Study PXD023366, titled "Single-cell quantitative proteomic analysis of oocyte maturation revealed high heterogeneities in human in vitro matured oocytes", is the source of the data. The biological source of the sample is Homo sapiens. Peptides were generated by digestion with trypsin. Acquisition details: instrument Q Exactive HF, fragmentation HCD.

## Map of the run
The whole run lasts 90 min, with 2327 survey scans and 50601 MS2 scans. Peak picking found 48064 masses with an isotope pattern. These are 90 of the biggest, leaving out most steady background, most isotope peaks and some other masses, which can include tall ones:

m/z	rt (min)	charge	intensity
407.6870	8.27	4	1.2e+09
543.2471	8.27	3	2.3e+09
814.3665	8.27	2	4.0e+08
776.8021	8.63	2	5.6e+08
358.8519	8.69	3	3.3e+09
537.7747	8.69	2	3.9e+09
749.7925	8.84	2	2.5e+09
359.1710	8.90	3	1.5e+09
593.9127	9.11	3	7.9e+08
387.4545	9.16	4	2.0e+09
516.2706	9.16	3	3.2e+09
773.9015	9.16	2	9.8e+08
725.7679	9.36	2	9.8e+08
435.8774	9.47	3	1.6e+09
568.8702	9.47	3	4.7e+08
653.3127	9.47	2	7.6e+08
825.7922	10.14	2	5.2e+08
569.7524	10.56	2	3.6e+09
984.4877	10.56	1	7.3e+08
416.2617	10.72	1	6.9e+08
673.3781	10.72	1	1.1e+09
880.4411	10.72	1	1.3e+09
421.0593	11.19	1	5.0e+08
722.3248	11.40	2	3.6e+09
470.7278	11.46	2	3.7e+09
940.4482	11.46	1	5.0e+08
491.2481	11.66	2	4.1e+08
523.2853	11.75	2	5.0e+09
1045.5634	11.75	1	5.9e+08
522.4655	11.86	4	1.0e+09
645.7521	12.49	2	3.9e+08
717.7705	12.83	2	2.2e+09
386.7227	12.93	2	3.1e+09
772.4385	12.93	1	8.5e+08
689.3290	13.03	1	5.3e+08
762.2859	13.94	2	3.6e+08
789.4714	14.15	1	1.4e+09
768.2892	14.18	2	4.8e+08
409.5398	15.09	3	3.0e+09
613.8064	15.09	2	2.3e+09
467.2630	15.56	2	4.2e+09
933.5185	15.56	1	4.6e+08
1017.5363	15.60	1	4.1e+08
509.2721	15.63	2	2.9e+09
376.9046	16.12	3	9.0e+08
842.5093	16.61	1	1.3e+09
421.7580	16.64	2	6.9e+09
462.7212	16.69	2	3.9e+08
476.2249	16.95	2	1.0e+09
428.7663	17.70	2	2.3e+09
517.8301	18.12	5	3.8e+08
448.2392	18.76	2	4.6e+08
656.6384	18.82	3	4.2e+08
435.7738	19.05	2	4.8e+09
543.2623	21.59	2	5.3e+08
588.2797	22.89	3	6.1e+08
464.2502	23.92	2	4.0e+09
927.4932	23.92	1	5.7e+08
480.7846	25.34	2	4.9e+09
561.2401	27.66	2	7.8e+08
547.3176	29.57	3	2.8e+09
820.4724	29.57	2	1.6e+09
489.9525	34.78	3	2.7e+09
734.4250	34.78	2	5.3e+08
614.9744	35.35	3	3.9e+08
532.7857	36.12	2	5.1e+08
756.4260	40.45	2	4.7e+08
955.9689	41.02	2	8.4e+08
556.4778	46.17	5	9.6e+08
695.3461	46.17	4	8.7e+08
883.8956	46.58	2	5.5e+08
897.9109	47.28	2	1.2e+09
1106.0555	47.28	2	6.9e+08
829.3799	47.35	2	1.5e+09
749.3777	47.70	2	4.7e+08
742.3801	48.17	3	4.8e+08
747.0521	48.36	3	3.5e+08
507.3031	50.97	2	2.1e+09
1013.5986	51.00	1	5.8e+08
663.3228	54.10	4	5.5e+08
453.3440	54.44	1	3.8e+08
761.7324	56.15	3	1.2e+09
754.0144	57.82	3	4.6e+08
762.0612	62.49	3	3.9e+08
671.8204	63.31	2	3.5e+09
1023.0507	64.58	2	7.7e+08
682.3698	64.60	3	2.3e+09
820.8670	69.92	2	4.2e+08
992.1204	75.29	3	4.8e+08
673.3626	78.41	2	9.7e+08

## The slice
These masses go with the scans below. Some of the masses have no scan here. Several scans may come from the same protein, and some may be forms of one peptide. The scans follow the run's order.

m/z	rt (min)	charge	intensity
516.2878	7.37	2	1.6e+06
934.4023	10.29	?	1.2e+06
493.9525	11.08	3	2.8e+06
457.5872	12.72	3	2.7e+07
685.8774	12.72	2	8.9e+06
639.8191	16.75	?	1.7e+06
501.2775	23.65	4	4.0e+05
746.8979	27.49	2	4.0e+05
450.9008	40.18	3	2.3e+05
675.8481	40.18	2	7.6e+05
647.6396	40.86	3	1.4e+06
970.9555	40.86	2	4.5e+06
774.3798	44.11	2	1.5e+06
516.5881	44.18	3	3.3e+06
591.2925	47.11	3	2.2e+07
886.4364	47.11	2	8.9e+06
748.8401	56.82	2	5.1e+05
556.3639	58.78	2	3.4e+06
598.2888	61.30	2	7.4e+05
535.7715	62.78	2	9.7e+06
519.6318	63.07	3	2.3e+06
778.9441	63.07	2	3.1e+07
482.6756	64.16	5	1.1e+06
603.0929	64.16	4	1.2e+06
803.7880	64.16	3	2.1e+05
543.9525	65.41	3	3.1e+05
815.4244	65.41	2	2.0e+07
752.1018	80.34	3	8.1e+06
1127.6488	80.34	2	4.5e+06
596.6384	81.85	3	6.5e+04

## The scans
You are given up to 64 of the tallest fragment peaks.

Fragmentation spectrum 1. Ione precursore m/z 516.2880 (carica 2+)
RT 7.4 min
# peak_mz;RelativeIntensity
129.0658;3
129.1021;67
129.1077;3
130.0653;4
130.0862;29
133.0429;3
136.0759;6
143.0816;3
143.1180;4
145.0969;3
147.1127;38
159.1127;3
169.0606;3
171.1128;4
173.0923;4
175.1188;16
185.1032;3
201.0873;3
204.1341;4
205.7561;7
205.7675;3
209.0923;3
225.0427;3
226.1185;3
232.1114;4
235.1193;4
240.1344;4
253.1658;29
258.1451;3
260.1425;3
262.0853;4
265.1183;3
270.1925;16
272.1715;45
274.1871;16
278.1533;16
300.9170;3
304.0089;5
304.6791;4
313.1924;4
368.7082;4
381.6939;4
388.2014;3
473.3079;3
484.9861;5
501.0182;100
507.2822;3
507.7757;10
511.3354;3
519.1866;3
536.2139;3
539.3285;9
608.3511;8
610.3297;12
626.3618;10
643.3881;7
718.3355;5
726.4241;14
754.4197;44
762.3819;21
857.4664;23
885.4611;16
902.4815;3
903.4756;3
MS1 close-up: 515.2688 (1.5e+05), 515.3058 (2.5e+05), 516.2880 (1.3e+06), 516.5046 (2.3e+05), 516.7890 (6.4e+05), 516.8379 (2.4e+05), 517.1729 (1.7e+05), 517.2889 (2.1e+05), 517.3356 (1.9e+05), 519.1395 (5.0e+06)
Annotation:
147.1127  y1
278.1533  y2
762.3819  y7
381.6939  y7++
270.1925  b2
539.3285  b5
626.3618  b6
754.4197  b7
885.4611  b8
129.1021  y1-H2O
130.0862  y1-NH3
260.1425  y2-H2O
388.2014  y3-H2O
253.1658  b2-NH3
608.3511  b6-H2O
304.6791  b6-H2O++
368.7082  b7-H2O++
511.3354  a5
726.4241  a7
857.4664  a8
507.2822  prec-H2O++
507.7757  prec-NH3++
Top hit: IRPTASQMK 0.99

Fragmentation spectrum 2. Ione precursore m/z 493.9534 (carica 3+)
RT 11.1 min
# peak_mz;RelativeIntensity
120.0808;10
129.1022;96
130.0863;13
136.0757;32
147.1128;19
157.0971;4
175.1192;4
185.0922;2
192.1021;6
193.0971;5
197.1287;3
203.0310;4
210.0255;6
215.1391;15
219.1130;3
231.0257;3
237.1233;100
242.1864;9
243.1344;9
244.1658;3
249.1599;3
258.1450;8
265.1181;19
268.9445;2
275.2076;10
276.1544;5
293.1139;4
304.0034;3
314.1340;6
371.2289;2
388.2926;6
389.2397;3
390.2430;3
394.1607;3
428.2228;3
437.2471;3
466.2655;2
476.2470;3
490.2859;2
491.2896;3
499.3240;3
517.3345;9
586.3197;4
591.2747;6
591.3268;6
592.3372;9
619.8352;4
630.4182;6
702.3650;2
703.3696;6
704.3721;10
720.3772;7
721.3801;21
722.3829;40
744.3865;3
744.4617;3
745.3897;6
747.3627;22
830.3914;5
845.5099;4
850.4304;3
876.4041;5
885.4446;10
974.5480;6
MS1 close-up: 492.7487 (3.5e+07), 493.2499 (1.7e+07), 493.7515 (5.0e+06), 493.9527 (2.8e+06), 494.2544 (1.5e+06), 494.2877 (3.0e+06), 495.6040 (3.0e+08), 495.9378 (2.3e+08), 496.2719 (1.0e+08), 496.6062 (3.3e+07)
Annotation:
147.1128  y1
275.2076  y2
388.2926  y3
517.3345  y4
630.4182  y5
744.4617  y6
845.5099  y7
974.5480  y8
619.8352  y10++
242.1864  b2
850.4304  b7
129.1022  y1-H2O
130.0863  y1-NH3
499.3240  y4-H2O
136.0757  imm Y
Top hit: LKTYETNLEIKK 0.99

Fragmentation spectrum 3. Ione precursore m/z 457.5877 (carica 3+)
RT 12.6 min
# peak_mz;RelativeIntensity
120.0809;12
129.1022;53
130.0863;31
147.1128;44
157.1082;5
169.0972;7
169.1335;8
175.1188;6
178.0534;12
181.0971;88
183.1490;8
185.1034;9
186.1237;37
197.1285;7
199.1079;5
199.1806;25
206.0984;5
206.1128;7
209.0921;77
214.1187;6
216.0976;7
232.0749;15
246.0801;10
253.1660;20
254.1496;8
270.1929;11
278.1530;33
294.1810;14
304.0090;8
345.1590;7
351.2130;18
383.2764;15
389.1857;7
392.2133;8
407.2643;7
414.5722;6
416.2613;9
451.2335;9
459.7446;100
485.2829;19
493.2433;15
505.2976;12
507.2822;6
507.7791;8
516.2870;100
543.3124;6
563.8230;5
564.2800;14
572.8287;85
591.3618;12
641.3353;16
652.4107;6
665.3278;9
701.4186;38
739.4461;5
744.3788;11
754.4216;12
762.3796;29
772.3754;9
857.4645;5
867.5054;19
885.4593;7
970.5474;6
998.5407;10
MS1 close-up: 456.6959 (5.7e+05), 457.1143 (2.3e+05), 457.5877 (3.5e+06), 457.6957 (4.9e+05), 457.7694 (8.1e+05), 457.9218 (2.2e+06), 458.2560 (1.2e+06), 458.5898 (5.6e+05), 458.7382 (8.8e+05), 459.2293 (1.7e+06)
Relative to scan 1, the neutral mass is about 339.18 Da heavier. Shared peaks include scan 1's y1, y2 and y7.
Annotation:
147.1128  y1
278.1530  y2
493.2433  y4
564.2800  y5
665.3278  y6
762.3796  y7
459.7446  y8++
516.2870  y9++
572.8287  y10++
414.5722  y11+++
129.1022  y1-H2O
130.0863  y1-NH3
389.1857  y3-NH3
451.2335  y8-NH3++
507.2822  y9-H2O++
563.8230  y10-H2O++
209.0921  b2-H2O
591.3618  b5-H2O
199.1079  a2
216.0976  internal SQ
270.1929  internal IR
383.2764  internal LIR
Top hit: EPLIRPTASQMK 0.99

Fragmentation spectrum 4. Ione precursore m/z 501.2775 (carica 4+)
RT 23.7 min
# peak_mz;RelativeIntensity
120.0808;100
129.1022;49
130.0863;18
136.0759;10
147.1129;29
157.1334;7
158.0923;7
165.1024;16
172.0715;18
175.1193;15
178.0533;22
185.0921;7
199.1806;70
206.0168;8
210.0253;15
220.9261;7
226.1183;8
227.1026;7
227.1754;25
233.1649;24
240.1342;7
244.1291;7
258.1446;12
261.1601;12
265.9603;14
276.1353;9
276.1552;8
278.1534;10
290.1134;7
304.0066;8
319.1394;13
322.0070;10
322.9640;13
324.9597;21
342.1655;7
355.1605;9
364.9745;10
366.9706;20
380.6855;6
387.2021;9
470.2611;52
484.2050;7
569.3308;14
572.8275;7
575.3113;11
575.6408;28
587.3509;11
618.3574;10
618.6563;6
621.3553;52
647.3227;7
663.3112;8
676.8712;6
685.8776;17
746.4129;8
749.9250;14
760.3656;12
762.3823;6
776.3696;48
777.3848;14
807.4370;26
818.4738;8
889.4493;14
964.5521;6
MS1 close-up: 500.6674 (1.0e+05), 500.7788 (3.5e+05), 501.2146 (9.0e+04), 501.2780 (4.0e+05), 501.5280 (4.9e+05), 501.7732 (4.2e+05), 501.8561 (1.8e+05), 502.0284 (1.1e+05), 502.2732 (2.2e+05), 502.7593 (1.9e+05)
Against scan 3, the neutral mass is about 631.34 Da heavier. Shared peaks include that scan's y1, y2, y7 and y10++.
Annotation:
147.1129  y1
278.1534  y2
762.3823  y7
572.8275  y10++
621.3553  y11++
685.8776  y12++
749.9250  y13++
807.4370  y14++
261.1601  b2
129.1022  y1-H2O
130.0863  y1-NH3
647.3227  y6-H2O
676.8712  y12-H2O++
746.4129  b13-H2O++
233.1649  a2
120.0808  imm F
Top hit: IFQN(+0.98)KEPLIRPTASQMK 0.90; else IFQNKEPLIRPTASQMK isolated at M+1 0.05

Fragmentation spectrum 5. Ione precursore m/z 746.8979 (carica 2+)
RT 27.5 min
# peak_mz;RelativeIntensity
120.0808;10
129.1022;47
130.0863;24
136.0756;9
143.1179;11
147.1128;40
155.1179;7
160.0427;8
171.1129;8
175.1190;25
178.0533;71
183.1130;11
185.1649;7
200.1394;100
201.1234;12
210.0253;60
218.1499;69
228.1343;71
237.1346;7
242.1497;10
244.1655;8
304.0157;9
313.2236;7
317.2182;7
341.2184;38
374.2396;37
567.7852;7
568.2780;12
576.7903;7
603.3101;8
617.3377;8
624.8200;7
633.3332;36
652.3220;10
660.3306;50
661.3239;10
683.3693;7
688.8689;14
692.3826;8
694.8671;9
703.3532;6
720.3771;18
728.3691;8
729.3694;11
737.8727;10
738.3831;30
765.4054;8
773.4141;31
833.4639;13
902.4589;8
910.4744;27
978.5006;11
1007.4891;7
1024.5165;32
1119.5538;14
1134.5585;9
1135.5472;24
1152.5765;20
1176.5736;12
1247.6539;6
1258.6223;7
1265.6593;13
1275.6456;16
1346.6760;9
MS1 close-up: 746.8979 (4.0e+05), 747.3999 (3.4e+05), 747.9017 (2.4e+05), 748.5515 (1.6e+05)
Annotation:
147.1128  y1
218.1499  y2
317.2182  y3
374.2396  y4
603.3101  y6
660.3306  y7
773.4141  y8
910.4744  y9
1024.5165  y10
1152.5765  y11
576.7903  y11++
1265.6593  y12
633.3332  y12++
228.1343  b2
341.2184  b3
720.3771  b6
833.4639  b7
1119.5538  b10
1176.5736  b11
1275.6456  b12
1346.6760  b13
129.1022  y1-H2O
130.0863  y1-NH3
201.1234  y2-NH3
1007.4891  y10-NH3
1134.5585  y11-H2O
1135.5472  y11-NH3
567.7852  y11-H2O++
568.2780  y11-NH3++
1247.6539  y12-H2O
624.8200  y12-NH3++
703.3532  b6-NH3
1258.6223  b12-NH3
200.1394  a2
313.2236  a3
692.3826  a6
738.3831  prec-NH3++
143.1179  internal LG-CO
171.1129  internal LG
242.1497  internal LQ
Top hit: NLLQNHLGNDGVAK 0.99

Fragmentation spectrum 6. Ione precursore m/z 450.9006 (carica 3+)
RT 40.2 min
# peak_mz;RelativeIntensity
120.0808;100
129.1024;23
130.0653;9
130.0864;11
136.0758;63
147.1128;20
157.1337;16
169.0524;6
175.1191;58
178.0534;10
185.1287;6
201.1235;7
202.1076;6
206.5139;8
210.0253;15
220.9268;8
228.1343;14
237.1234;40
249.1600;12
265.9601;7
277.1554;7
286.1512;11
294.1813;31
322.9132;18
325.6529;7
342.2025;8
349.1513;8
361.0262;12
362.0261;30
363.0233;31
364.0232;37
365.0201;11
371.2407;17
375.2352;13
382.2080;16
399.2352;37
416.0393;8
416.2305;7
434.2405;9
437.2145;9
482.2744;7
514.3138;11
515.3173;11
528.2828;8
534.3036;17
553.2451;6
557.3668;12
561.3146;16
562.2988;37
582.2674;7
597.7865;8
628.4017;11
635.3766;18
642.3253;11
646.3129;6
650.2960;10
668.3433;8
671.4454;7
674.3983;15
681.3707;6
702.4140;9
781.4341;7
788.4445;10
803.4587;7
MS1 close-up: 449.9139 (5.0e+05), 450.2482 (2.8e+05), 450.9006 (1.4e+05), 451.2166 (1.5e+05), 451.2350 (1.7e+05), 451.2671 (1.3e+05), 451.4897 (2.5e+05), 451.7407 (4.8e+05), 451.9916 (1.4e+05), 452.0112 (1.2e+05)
Annotation:
147.1128  y1
294.1813  y2
528.2828  y4
642.3253  y5
286.1512  b2
399.2352  b3
562.2988  b4
129.1024  y1-H2O
130.0864  y1-NH3
277.1554  y2-NH3
382.2080  b3-NH3
371.2407  a3
534.3036  a4
349.1513  internal FNS
120.0808  imm F
136.0758  imm Y
Top hit: REIYFNSFFK 0.99

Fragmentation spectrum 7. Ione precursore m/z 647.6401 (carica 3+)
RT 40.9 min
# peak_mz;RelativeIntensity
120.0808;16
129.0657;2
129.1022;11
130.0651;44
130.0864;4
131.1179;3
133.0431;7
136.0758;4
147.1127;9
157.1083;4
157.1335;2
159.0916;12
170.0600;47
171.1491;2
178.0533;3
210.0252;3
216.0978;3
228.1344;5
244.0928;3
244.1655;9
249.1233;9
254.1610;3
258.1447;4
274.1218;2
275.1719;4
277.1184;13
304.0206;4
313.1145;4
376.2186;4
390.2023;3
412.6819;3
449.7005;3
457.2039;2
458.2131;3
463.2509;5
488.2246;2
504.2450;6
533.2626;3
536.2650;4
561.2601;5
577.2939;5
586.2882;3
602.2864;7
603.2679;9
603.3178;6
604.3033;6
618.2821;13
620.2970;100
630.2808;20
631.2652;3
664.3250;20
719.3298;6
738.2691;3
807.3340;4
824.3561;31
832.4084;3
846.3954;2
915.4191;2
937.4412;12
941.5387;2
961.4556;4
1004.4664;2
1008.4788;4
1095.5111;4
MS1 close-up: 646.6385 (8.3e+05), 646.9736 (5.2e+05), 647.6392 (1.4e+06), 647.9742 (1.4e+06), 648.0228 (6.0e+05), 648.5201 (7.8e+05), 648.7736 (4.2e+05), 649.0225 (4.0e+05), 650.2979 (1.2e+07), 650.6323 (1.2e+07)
Annotation:
147.1127  y1
275.1719  y2
376.2186  y3
463.2509  y4
577.2939  y5
664.3250  y6
824.3561  y7
412.6819  y7++
937.4412  y8
1008.4788  y9
1095.5111  y10
719.3298  y13++
277.1184  b2
390.2023  b3
504.2450  b4
603.3178  b5
846.3954  b7
1004.4664  b9
129.1022  y1-H2O
130.0864  y1-NH3
258.1447  y2-NH3
807.3340  y7-NH3
586.2882  b5-NH3
915.4191  b8-H2O
249.1233  a2
457.2039  internal NVNE
120.0808  imm F
133.0431  imm C(cam)
Top hit: FELNVNESALC(+57.02)SNSTQK 0.99

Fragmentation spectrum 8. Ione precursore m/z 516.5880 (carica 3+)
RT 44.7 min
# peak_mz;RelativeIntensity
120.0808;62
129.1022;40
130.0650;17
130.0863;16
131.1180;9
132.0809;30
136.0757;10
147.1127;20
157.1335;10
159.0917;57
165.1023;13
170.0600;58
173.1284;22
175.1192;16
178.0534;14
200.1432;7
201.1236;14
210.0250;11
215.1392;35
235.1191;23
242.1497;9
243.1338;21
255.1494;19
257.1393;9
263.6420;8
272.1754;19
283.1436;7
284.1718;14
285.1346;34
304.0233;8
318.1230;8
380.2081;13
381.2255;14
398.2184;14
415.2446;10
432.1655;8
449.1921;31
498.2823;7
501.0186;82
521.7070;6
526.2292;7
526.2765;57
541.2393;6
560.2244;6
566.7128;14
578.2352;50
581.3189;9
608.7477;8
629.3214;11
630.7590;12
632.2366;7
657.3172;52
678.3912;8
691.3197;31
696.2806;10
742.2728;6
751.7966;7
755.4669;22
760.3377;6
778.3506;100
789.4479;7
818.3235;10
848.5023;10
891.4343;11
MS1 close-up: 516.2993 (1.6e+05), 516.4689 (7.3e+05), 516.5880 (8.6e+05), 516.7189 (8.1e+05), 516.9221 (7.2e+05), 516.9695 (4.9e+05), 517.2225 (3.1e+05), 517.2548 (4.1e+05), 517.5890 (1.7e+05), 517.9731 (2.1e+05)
Annotation:
175.1192  y1
449.1921  y3
578.2352  y4
691.3197  y5
778.3506  y6
891.4343  y7
285.1346  b2
398.2184  b3
526.2765  b4
263.6420  b4++
657.3172  b5
318.1230  y2-NH3
432.1655  y3-NH3
560.2244  y4-H2O
760.3377  y6-H2O
380.2081  b3-H2O
257.1393  a2
498.2823  a4
629.3214  a5
120.0808  imm F
Top hit: HFLQMLSLENC(+57.02)R 0.99

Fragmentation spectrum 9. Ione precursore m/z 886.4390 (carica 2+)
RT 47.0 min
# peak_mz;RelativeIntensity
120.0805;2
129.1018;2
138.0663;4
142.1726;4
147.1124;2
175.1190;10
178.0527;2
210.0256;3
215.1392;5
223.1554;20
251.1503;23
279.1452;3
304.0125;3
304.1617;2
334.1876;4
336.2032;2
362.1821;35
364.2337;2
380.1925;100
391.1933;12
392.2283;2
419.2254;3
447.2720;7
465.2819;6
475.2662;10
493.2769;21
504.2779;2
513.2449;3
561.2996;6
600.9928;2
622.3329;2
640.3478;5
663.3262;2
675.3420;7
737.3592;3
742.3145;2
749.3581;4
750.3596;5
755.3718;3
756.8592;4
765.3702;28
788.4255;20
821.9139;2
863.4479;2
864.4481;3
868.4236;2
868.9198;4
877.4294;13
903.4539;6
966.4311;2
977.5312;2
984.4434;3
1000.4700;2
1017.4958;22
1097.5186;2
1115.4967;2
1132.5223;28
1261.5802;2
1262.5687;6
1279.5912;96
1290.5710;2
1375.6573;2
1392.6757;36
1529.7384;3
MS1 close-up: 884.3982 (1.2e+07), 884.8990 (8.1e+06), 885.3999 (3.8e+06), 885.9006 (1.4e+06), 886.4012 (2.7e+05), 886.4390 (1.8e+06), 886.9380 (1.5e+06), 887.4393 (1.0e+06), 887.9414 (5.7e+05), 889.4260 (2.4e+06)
Annotation:
175.1190  y1
304.1617  y2
391.1933  y3
504.2779  y4
561.2996  y5
675.3420  y6
788.4255  y7
903.4539  y8
1017.4958  y9
1132.5223  y10
1279.5912  y11
1392.6757  y12
1529.7384  y13
765.3702  y13++
821.9139  y14++
380.1925  b3
493.2769  b4
640.3478  b5
755.3718  b6
984.4434  b8
1097.5186  b9
1000.4700  y9-NH3
1115.4967  y10-NH3
1261.5802  y11-H2O
1262.5687  y11-NH3
1375.6573  y12-NH3
756.8592  y13-NH3++
362.1821  b3-H2O
475.2662  b4-H2O
622.3329  b5-H2O
737.3592  b6-H2O
966.4311  b8-H2O
215.1392  a2
465.2819  a4
877.4294  prec-H2O++
223.1554  internal LH-CO
251.1503  internal LH
364.2337  internal LHI
513.2449  internal HIFD
120.0805  imm F
Top hit: ELHIFDNDLNGISER 0.99

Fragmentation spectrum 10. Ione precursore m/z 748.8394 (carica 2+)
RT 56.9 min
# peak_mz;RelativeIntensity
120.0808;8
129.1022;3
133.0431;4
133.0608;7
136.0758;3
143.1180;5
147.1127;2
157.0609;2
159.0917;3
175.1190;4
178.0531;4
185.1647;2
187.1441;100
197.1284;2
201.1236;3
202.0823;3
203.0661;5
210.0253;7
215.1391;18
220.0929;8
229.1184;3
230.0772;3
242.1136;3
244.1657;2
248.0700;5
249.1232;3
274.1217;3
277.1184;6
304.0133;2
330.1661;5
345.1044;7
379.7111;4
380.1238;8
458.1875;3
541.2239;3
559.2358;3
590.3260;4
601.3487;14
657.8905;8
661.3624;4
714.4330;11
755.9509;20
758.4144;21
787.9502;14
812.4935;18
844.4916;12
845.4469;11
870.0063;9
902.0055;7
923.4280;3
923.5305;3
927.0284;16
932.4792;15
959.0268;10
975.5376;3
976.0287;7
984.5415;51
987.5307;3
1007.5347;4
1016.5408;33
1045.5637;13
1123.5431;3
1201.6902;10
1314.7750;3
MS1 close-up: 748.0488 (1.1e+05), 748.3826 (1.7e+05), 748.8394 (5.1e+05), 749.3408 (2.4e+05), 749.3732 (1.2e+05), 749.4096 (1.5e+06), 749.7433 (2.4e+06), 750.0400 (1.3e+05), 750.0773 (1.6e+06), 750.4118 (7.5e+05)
Compared with scan 7, this peptide measures about 444.23 Da lighter. Shared peaks include scan 7's b2. Moved by the same mass: that scan's y5 to 133.0608 (y1 here), y6 to 220.0929 (y2 here), y7 to 380.1238 (y3 here).
Annotation:
133.0608  y1
220.0929  y2
380.1238  y3
277.1184  b2
202.0823  y2-H2O
203.0661  y2-NH3
249.1232  a2
120.0808  imm F
133.0431  imm C(cam)
Top hit: FELNVNESALC(+57.02)SN 0.60

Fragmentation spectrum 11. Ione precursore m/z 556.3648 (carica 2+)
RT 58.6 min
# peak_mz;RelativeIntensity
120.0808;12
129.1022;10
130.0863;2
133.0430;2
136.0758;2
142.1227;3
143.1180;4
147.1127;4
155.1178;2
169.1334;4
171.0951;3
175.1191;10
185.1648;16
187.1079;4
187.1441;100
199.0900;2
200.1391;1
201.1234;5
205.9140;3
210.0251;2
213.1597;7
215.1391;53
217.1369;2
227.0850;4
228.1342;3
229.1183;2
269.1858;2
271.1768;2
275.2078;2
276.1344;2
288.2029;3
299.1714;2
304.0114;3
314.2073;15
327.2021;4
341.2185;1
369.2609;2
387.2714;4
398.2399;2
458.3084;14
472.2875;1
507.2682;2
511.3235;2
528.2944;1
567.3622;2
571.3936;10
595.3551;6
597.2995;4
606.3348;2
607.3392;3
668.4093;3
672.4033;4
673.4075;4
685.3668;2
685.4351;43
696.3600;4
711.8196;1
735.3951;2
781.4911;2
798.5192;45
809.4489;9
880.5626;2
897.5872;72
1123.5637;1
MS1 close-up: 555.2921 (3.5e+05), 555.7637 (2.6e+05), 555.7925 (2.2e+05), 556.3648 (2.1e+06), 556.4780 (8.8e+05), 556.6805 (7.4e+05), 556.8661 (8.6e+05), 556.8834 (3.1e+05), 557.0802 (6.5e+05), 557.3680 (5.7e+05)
Annotation:
175.1191  y1
288.2029  y2
387.2714  y3
458.3084  y4
571.3936  y5
685.4351  y6
798.5192  y7
897.5872  y8
215.1391  b2
314.2073  b3
271.1768  y2-NH3
369.2609  y3-H2O
668.4093  y6-NH3
781.4911  y7-NH3
880.5626  y8-NH3
187.1441  a2
185.1648  internal IV-CO
200.1391  internal IN-CO
213.1597  internal IV
228.1342  internal IN
299.1714  internal NLA
327.2021  internal VIN
341.2185  internal INL
398.2399  internal NLAV
Top hit: TIVINLAVLR 0.99

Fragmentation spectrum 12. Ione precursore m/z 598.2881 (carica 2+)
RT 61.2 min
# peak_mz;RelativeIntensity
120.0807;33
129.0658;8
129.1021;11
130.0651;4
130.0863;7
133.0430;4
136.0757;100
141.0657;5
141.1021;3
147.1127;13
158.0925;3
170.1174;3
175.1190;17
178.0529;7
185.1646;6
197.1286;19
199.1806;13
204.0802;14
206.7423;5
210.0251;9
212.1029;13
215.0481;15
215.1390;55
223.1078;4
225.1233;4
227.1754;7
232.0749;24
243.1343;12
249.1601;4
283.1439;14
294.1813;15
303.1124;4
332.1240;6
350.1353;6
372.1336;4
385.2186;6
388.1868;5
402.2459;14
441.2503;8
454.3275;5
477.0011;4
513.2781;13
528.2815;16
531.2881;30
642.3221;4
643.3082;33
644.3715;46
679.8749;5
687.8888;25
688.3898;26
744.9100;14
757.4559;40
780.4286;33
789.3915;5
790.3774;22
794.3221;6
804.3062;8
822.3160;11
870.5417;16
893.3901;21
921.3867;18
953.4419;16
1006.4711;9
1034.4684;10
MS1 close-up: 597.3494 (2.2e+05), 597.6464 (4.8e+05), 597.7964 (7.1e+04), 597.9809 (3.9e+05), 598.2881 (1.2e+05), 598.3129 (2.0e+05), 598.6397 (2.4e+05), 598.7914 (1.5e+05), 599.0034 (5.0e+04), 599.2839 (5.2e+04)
Compared with scan 6, the neutral mass is about 155.12 Da lighter. Shared peaks include that scan's y1, y2 and y4.
Annotation:
147.1127  y1
294.1813  y2
441.2503  y3
528.2815  y4
643.3082  y5
790.3774  y6
953.4419  y7
243.1343  b2
129.1021  y1-H2O
130.0863  y1-NH3
225.1233  b2-H2O
388.1868  b3-H2O
215.1390  a2
332.1240  internal FN(+0.98)S-H2O
350.1353  internal FN(+0.98)S
120.0807  imm F
136.0757  imm Y
Top hit: EIYFN(+0.98)SFFK 0.99

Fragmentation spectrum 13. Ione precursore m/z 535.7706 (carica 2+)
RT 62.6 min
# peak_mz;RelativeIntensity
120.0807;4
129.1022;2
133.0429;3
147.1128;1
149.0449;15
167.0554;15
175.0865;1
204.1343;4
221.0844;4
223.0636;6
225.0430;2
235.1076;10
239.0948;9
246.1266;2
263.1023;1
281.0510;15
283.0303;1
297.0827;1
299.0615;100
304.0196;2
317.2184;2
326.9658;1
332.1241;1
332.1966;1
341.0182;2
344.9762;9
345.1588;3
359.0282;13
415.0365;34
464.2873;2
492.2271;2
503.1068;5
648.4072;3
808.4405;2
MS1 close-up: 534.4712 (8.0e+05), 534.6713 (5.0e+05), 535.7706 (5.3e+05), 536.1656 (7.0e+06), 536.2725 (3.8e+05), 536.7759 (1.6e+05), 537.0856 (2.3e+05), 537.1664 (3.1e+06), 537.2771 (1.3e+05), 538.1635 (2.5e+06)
Annotation:
147.1128  y1
204.1343  y2
317.2184  y3
464.2873  y4
648.4072  y6
808.4405  y7
263.1023  b2
129.1022  y1-H2O
235.1076  a2
120.0807  imm F
133.0429  imm C(cam)
Top hit: DFC(+57.02)LAFIGK 0.90

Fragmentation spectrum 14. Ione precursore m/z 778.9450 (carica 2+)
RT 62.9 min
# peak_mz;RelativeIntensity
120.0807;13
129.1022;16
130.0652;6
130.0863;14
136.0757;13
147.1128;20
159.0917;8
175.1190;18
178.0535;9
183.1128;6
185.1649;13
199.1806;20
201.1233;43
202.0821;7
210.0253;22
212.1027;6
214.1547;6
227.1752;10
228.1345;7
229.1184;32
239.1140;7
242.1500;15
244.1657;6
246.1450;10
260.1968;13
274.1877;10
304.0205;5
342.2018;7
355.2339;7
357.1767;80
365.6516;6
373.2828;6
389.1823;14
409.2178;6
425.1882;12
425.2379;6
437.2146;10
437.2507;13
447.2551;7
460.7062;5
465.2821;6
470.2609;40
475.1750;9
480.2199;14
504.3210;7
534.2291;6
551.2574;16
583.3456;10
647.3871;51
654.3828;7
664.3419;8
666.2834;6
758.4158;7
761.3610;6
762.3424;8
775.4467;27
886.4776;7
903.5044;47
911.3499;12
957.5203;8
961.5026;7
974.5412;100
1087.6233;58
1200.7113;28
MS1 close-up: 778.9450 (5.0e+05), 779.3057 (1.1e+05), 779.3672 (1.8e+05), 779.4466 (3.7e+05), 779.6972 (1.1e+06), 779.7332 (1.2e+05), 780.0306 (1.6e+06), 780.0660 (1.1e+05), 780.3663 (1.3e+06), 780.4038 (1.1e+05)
Annotation:
175.1190  y1
274.1877  y2
437.2507  y3
647.3871  y5
775.4467  y6
903.5044  y7
974.5412  y8
1087.6233  y9
1200.7113  y10
229.1184  b2
357.1767  b3
470.2609  b4
583.3456  b5
654.3828  b6
758.4158  y6-NH3
886.4776  y7-NH3
957.5203  y8-NH3
201.1233  a2
199.1806  internal LL-CO
214.1547  internal LQ-CO
227.1752  internal LL
242.1500  internal LQ
355.2339  internal LQL
136.0757  imm Y
Top hit: DLQLLAQQPIYVR 0.99

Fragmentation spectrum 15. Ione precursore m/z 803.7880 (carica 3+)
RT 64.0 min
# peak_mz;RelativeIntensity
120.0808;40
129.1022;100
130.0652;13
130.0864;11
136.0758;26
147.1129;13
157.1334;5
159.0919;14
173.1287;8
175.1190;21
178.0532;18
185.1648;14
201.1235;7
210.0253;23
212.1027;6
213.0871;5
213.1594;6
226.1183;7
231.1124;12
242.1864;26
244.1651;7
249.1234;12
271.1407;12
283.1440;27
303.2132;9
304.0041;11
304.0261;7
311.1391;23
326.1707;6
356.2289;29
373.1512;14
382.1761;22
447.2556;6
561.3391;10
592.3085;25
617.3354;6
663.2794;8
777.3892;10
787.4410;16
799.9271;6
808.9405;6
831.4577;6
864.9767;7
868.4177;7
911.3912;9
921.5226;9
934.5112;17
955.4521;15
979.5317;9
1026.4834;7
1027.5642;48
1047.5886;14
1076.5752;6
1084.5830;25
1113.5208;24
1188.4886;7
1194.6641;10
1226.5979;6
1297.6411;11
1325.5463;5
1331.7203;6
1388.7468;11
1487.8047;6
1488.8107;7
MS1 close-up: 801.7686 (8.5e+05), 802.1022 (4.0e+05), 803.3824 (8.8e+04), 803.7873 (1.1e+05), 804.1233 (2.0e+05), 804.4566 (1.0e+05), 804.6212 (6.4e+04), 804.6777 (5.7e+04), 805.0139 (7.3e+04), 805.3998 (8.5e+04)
Annotation:
175.1190  y1
303.2132  y2
617.3354  y5
787.4410  y7
934.5112  y8
1047.5886  y9
1194.6641  y10
1331.7203  y11
1388.7468  y12
1487.8047  y13
864.9767  y15++
921.5226  y16++
1027.5642  y18++
1084.5830  y19++
242.1864  b2
356.2289  b3
799.9271  y14-NH3++
831.4577  b15-H2O++
326.1707  internal PDL
120.0808  imm F
1488.8107  y13 iso1
Top hit: LKNPDLIQVGHFLFGLANEKR 0.99

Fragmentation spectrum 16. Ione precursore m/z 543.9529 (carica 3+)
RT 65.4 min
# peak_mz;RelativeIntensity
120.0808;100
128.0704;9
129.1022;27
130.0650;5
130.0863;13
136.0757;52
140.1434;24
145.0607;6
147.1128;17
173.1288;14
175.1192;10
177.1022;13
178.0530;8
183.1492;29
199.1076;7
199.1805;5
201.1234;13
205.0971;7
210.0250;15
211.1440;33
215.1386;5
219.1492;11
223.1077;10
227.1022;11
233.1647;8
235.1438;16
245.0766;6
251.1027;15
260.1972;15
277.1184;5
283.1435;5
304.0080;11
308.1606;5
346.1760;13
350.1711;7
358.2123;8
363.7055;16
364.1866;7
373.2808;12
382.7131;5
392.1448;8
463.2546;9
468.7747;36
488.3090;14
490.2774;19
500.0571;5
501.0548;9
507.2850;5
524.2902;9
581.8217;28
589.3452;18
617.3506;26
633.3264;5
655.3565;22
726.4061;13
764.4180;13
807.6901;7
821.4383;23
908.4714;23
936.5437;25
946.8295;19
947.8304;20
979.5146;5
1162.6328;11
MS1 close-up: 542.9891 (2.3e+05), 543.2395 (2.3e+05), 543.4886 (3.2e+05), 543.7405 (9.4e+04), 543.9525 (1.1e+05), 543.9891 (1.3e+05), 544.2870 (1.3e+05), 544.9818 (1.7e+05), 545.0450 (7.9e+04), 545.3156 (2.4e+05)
Annotation:
147.1128  y1
260.1972  y2
373.2808  y3
488.3090  y4
617.3506  y5
764.4180  y6
382.7131  y6++
821.4383  y7
908.4714  y8
979.5146  y9
201.1234  b2
364.1866  b3
463.2546  b4
129.1022  y1-H2O
130.0863  y1-NH3
346.1760  b3-H2O
633.3264  b6-H2O
173.1288  a2
350.1711  internal SYV
392.1448  internal FED
120.0808  imm F
136.0757  imm Y
Top hit: LSYVSTASGFEDLLK 0.99

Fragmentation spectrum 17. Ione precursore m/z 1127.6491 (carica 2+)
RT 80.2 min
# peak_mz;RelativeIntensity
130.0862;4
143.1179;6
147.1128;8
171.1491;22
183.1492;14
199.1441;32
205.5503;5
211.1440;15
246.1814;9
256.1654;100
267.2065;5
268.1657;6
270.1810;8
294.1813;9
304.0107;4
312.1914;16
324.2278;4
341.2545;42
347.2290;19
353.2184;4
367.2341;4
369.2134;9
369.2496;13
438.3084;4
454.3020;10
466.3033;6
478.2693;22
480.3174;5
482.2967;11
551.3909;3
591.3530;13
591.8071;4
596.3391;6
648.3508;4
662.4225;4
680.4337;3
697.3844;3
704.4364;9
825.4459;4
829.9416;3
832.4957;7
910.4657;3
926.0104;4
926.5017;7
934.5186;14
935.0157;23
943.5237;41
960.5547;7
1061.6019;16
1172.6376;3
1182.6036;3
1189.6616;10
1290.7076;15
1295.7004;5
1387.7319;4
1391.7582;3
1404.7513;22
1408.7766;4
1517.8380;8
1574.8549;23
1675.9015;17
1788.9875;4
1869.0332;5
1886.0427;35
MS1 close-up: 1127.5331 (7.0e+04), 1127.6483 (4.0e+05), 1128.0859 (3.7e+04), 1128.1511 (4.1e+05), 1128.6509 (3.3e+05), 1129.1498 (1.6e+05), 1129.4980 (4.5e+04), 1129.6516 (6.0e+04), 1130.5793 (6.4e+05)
Annotation:
147.1128  y1
246.1814  y2
347.2290  y3
478.2693  y4
591.3530  y5
704.4364  y6
832.4957  y7
960.5547  y8
1061.6019  y9
1189.6616  y10
1290.7076  y11
1404.7513  y12
1517.8380  y13
1574.8549  y14
1675.9015  y15
1788.9875  y16
1886.0427  y17
943.5237  y17++
199.1441  b2
256.1654  b3
369.2496  b4
466.3033  b5
680.4337  b7
130.0862  y1-NH3
1172.6376  y10-NH3
1387.7319  y12-NH3
829.9416  y15-NH3++
934.5186  y17-H2O++
935.0157  y17-NH3++
662.4225  b7-H2O
171.1491  a2
341.2545  a4
438.3084  a5
183.1492  internal LP-CO
211.1440  internal LP
268.1657  internal GLP
270.1810  internal VGL
294.1813  internal PLT-H2O
312.1914  internal PLT
324.2278  internal LPL
367.2341  internal VGLP
369.2134  internal PLTG
482.2967  internal PLTGL
596.3391  internal PLTGLN
Top hit: VVGLPLTGLNTQTQQLLMTVK 0.99

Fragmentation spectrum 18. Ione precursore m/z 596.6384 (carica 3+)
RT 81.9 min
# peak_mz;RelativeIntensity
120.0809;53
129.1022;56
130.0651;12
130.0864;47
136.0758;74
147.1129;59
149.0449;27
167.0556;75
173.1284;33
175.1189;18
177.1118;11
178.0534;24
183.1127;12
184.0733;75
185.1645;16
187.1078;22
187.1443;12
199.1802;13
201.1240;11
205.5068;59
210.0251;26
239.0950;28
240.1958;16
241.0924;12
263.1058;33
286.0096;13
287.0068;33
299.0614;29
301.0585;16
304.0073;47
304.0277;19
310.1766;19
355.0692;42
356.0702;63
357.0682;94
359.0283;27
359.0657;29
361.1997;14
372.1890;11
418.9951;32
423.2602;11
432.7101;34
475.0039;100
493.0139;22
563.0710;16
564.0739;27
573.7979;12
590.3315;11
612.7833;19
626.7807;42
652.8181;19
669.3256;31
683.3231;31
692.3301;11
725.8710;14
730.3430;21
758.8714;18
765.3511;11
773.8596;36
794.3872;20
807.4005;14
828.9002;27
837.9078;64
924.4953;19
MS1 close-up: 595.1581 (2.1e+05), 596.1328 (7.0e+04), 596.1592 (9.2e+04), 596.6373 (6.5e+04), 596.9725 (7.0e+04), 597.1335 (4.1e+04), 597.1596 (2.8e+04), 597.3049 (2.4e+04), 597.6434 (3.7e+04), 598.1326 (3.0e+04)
Annotation:
147.1129  y1
310.1766  y2
423.2602  y3
924.4953  y8
758.8714  y13++
794.3872  y14++
837.9078  y15++
201.1240  b2
129.1022  y1-H2O
130.0864  y1-NH3
361.1997  y6-NH3++
828.9002  y15-H2O++
183.1127  b2-H2O
173.1284  a2
372.1890  internal SANV
136.0758  imm Y
Top hit: LSANVLLDEGAMLLYK with a calcium ion in place of two protons (+37.947 Da) (unlocalised) 0.40

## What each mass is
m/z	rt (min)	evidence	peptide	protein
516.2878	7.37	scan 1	IRPTASQMK	NLRP11
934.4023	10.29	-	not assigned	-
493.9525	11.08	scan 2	LKTYETNLEIKK	NLRP7
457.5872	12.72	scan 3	EPLIRPTASQMK	NLRP11
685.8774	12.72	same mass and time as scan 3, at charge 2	EPLIRPTASQMK	NLRP11
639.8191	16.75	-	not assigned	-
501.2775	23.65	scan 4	IFQN(+0.98)KEPLIRPTASQMK	NLRP11
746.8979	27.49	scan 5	NLLQNHLGNDGVAK	NLRP11
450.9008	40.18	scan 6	REIYFNSFFK	NLRP11
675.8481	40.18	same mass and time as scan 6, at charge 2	REIYFNSFFK	NLRP11
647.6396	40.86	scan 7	FELNVNESALC(+57.02)SNSTQK	NLRP11
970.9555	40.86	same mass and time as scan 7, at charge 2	FELNVNESALC(+57.02)SNSTQK	NLRP11
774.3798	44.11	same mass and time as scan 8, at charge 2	HFLQMLSLENC(+57.02)R	NLRP7
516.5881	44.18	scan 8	HFLQMLSLENC(+57.02)R	NLRP7
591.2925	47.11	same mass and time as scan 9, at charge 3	ELHIFDNDLNGISER	NLRP11
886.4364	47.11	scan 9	ELHIFDNDLNGISER	NLRP11
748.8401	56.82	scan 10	FELNVNESALC(+57.02)SN (uncertain)	NLRP11, if the peptide is right
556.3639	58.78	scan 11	TIVINLAVLR	NLRP11
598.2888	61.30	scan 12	EIYFN(+0.98)SFFK	NLRP11
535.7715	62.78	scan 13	DFC(+57.02)LAFIGK	NLRP7
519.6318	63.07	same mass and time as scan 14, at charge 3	DLQLLAQQPIYVR	NLRP7
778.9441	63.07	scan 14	DLQLLAQQPIYVR	NLRP7
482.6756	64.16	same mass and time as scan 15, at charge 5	LKNPDLIQVGHFLFGLANEKR	NLRP7
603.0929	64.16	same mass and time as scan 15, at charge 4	LKNPDLIQVGHFLFGLANEKR	NLRP7
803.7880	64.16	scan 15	LKNPDLIQVGHFLFGLANEKR	NLRP7
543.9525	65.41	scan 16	LSYVSTASGFEDLLK	NLRP11
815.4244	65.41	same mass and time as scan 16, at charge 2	LSYVSTASGFEDLLK	NLRP11
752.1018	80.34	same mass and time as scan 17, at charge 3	VVGLPLTGLNTQTQQLLMTVK	NLRP11
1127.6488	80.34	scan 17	VVGLPLTGLNTQTQQLLMTVK	NLRP11
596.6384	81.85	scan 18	LSANVLLDEGAMLLYK and a calcium ion in place of two protons (+37.947 Da), position not fixed by the fragments (only a guess)	NLRP7, if the peptide is right

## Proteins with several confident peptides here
- Scans 1, 3, 4, 5, 6, 7, 9, 11, 12, 16 and 17: 11 peptides of NACHT, LRR and PYD domains-containing protein 11 (NLRP11, P59045). These scans cover residues 160-169, 236-252, 305-314, 601-617, 637-651, 669-683, 923-936 and 950-970 of its 1033 residues. Scan 10 may belong here too.
- Scans 2, 8, 13, 14 and 15: 5 peptides of NACHT, LRR and PYD domains-containing protein 7 (NLRP7, Q8WX94). These scans cover residues 308-320, 510-530, 722-730, 818-829 and 938-949 of its 980 residues. Scan 18 may belong here too.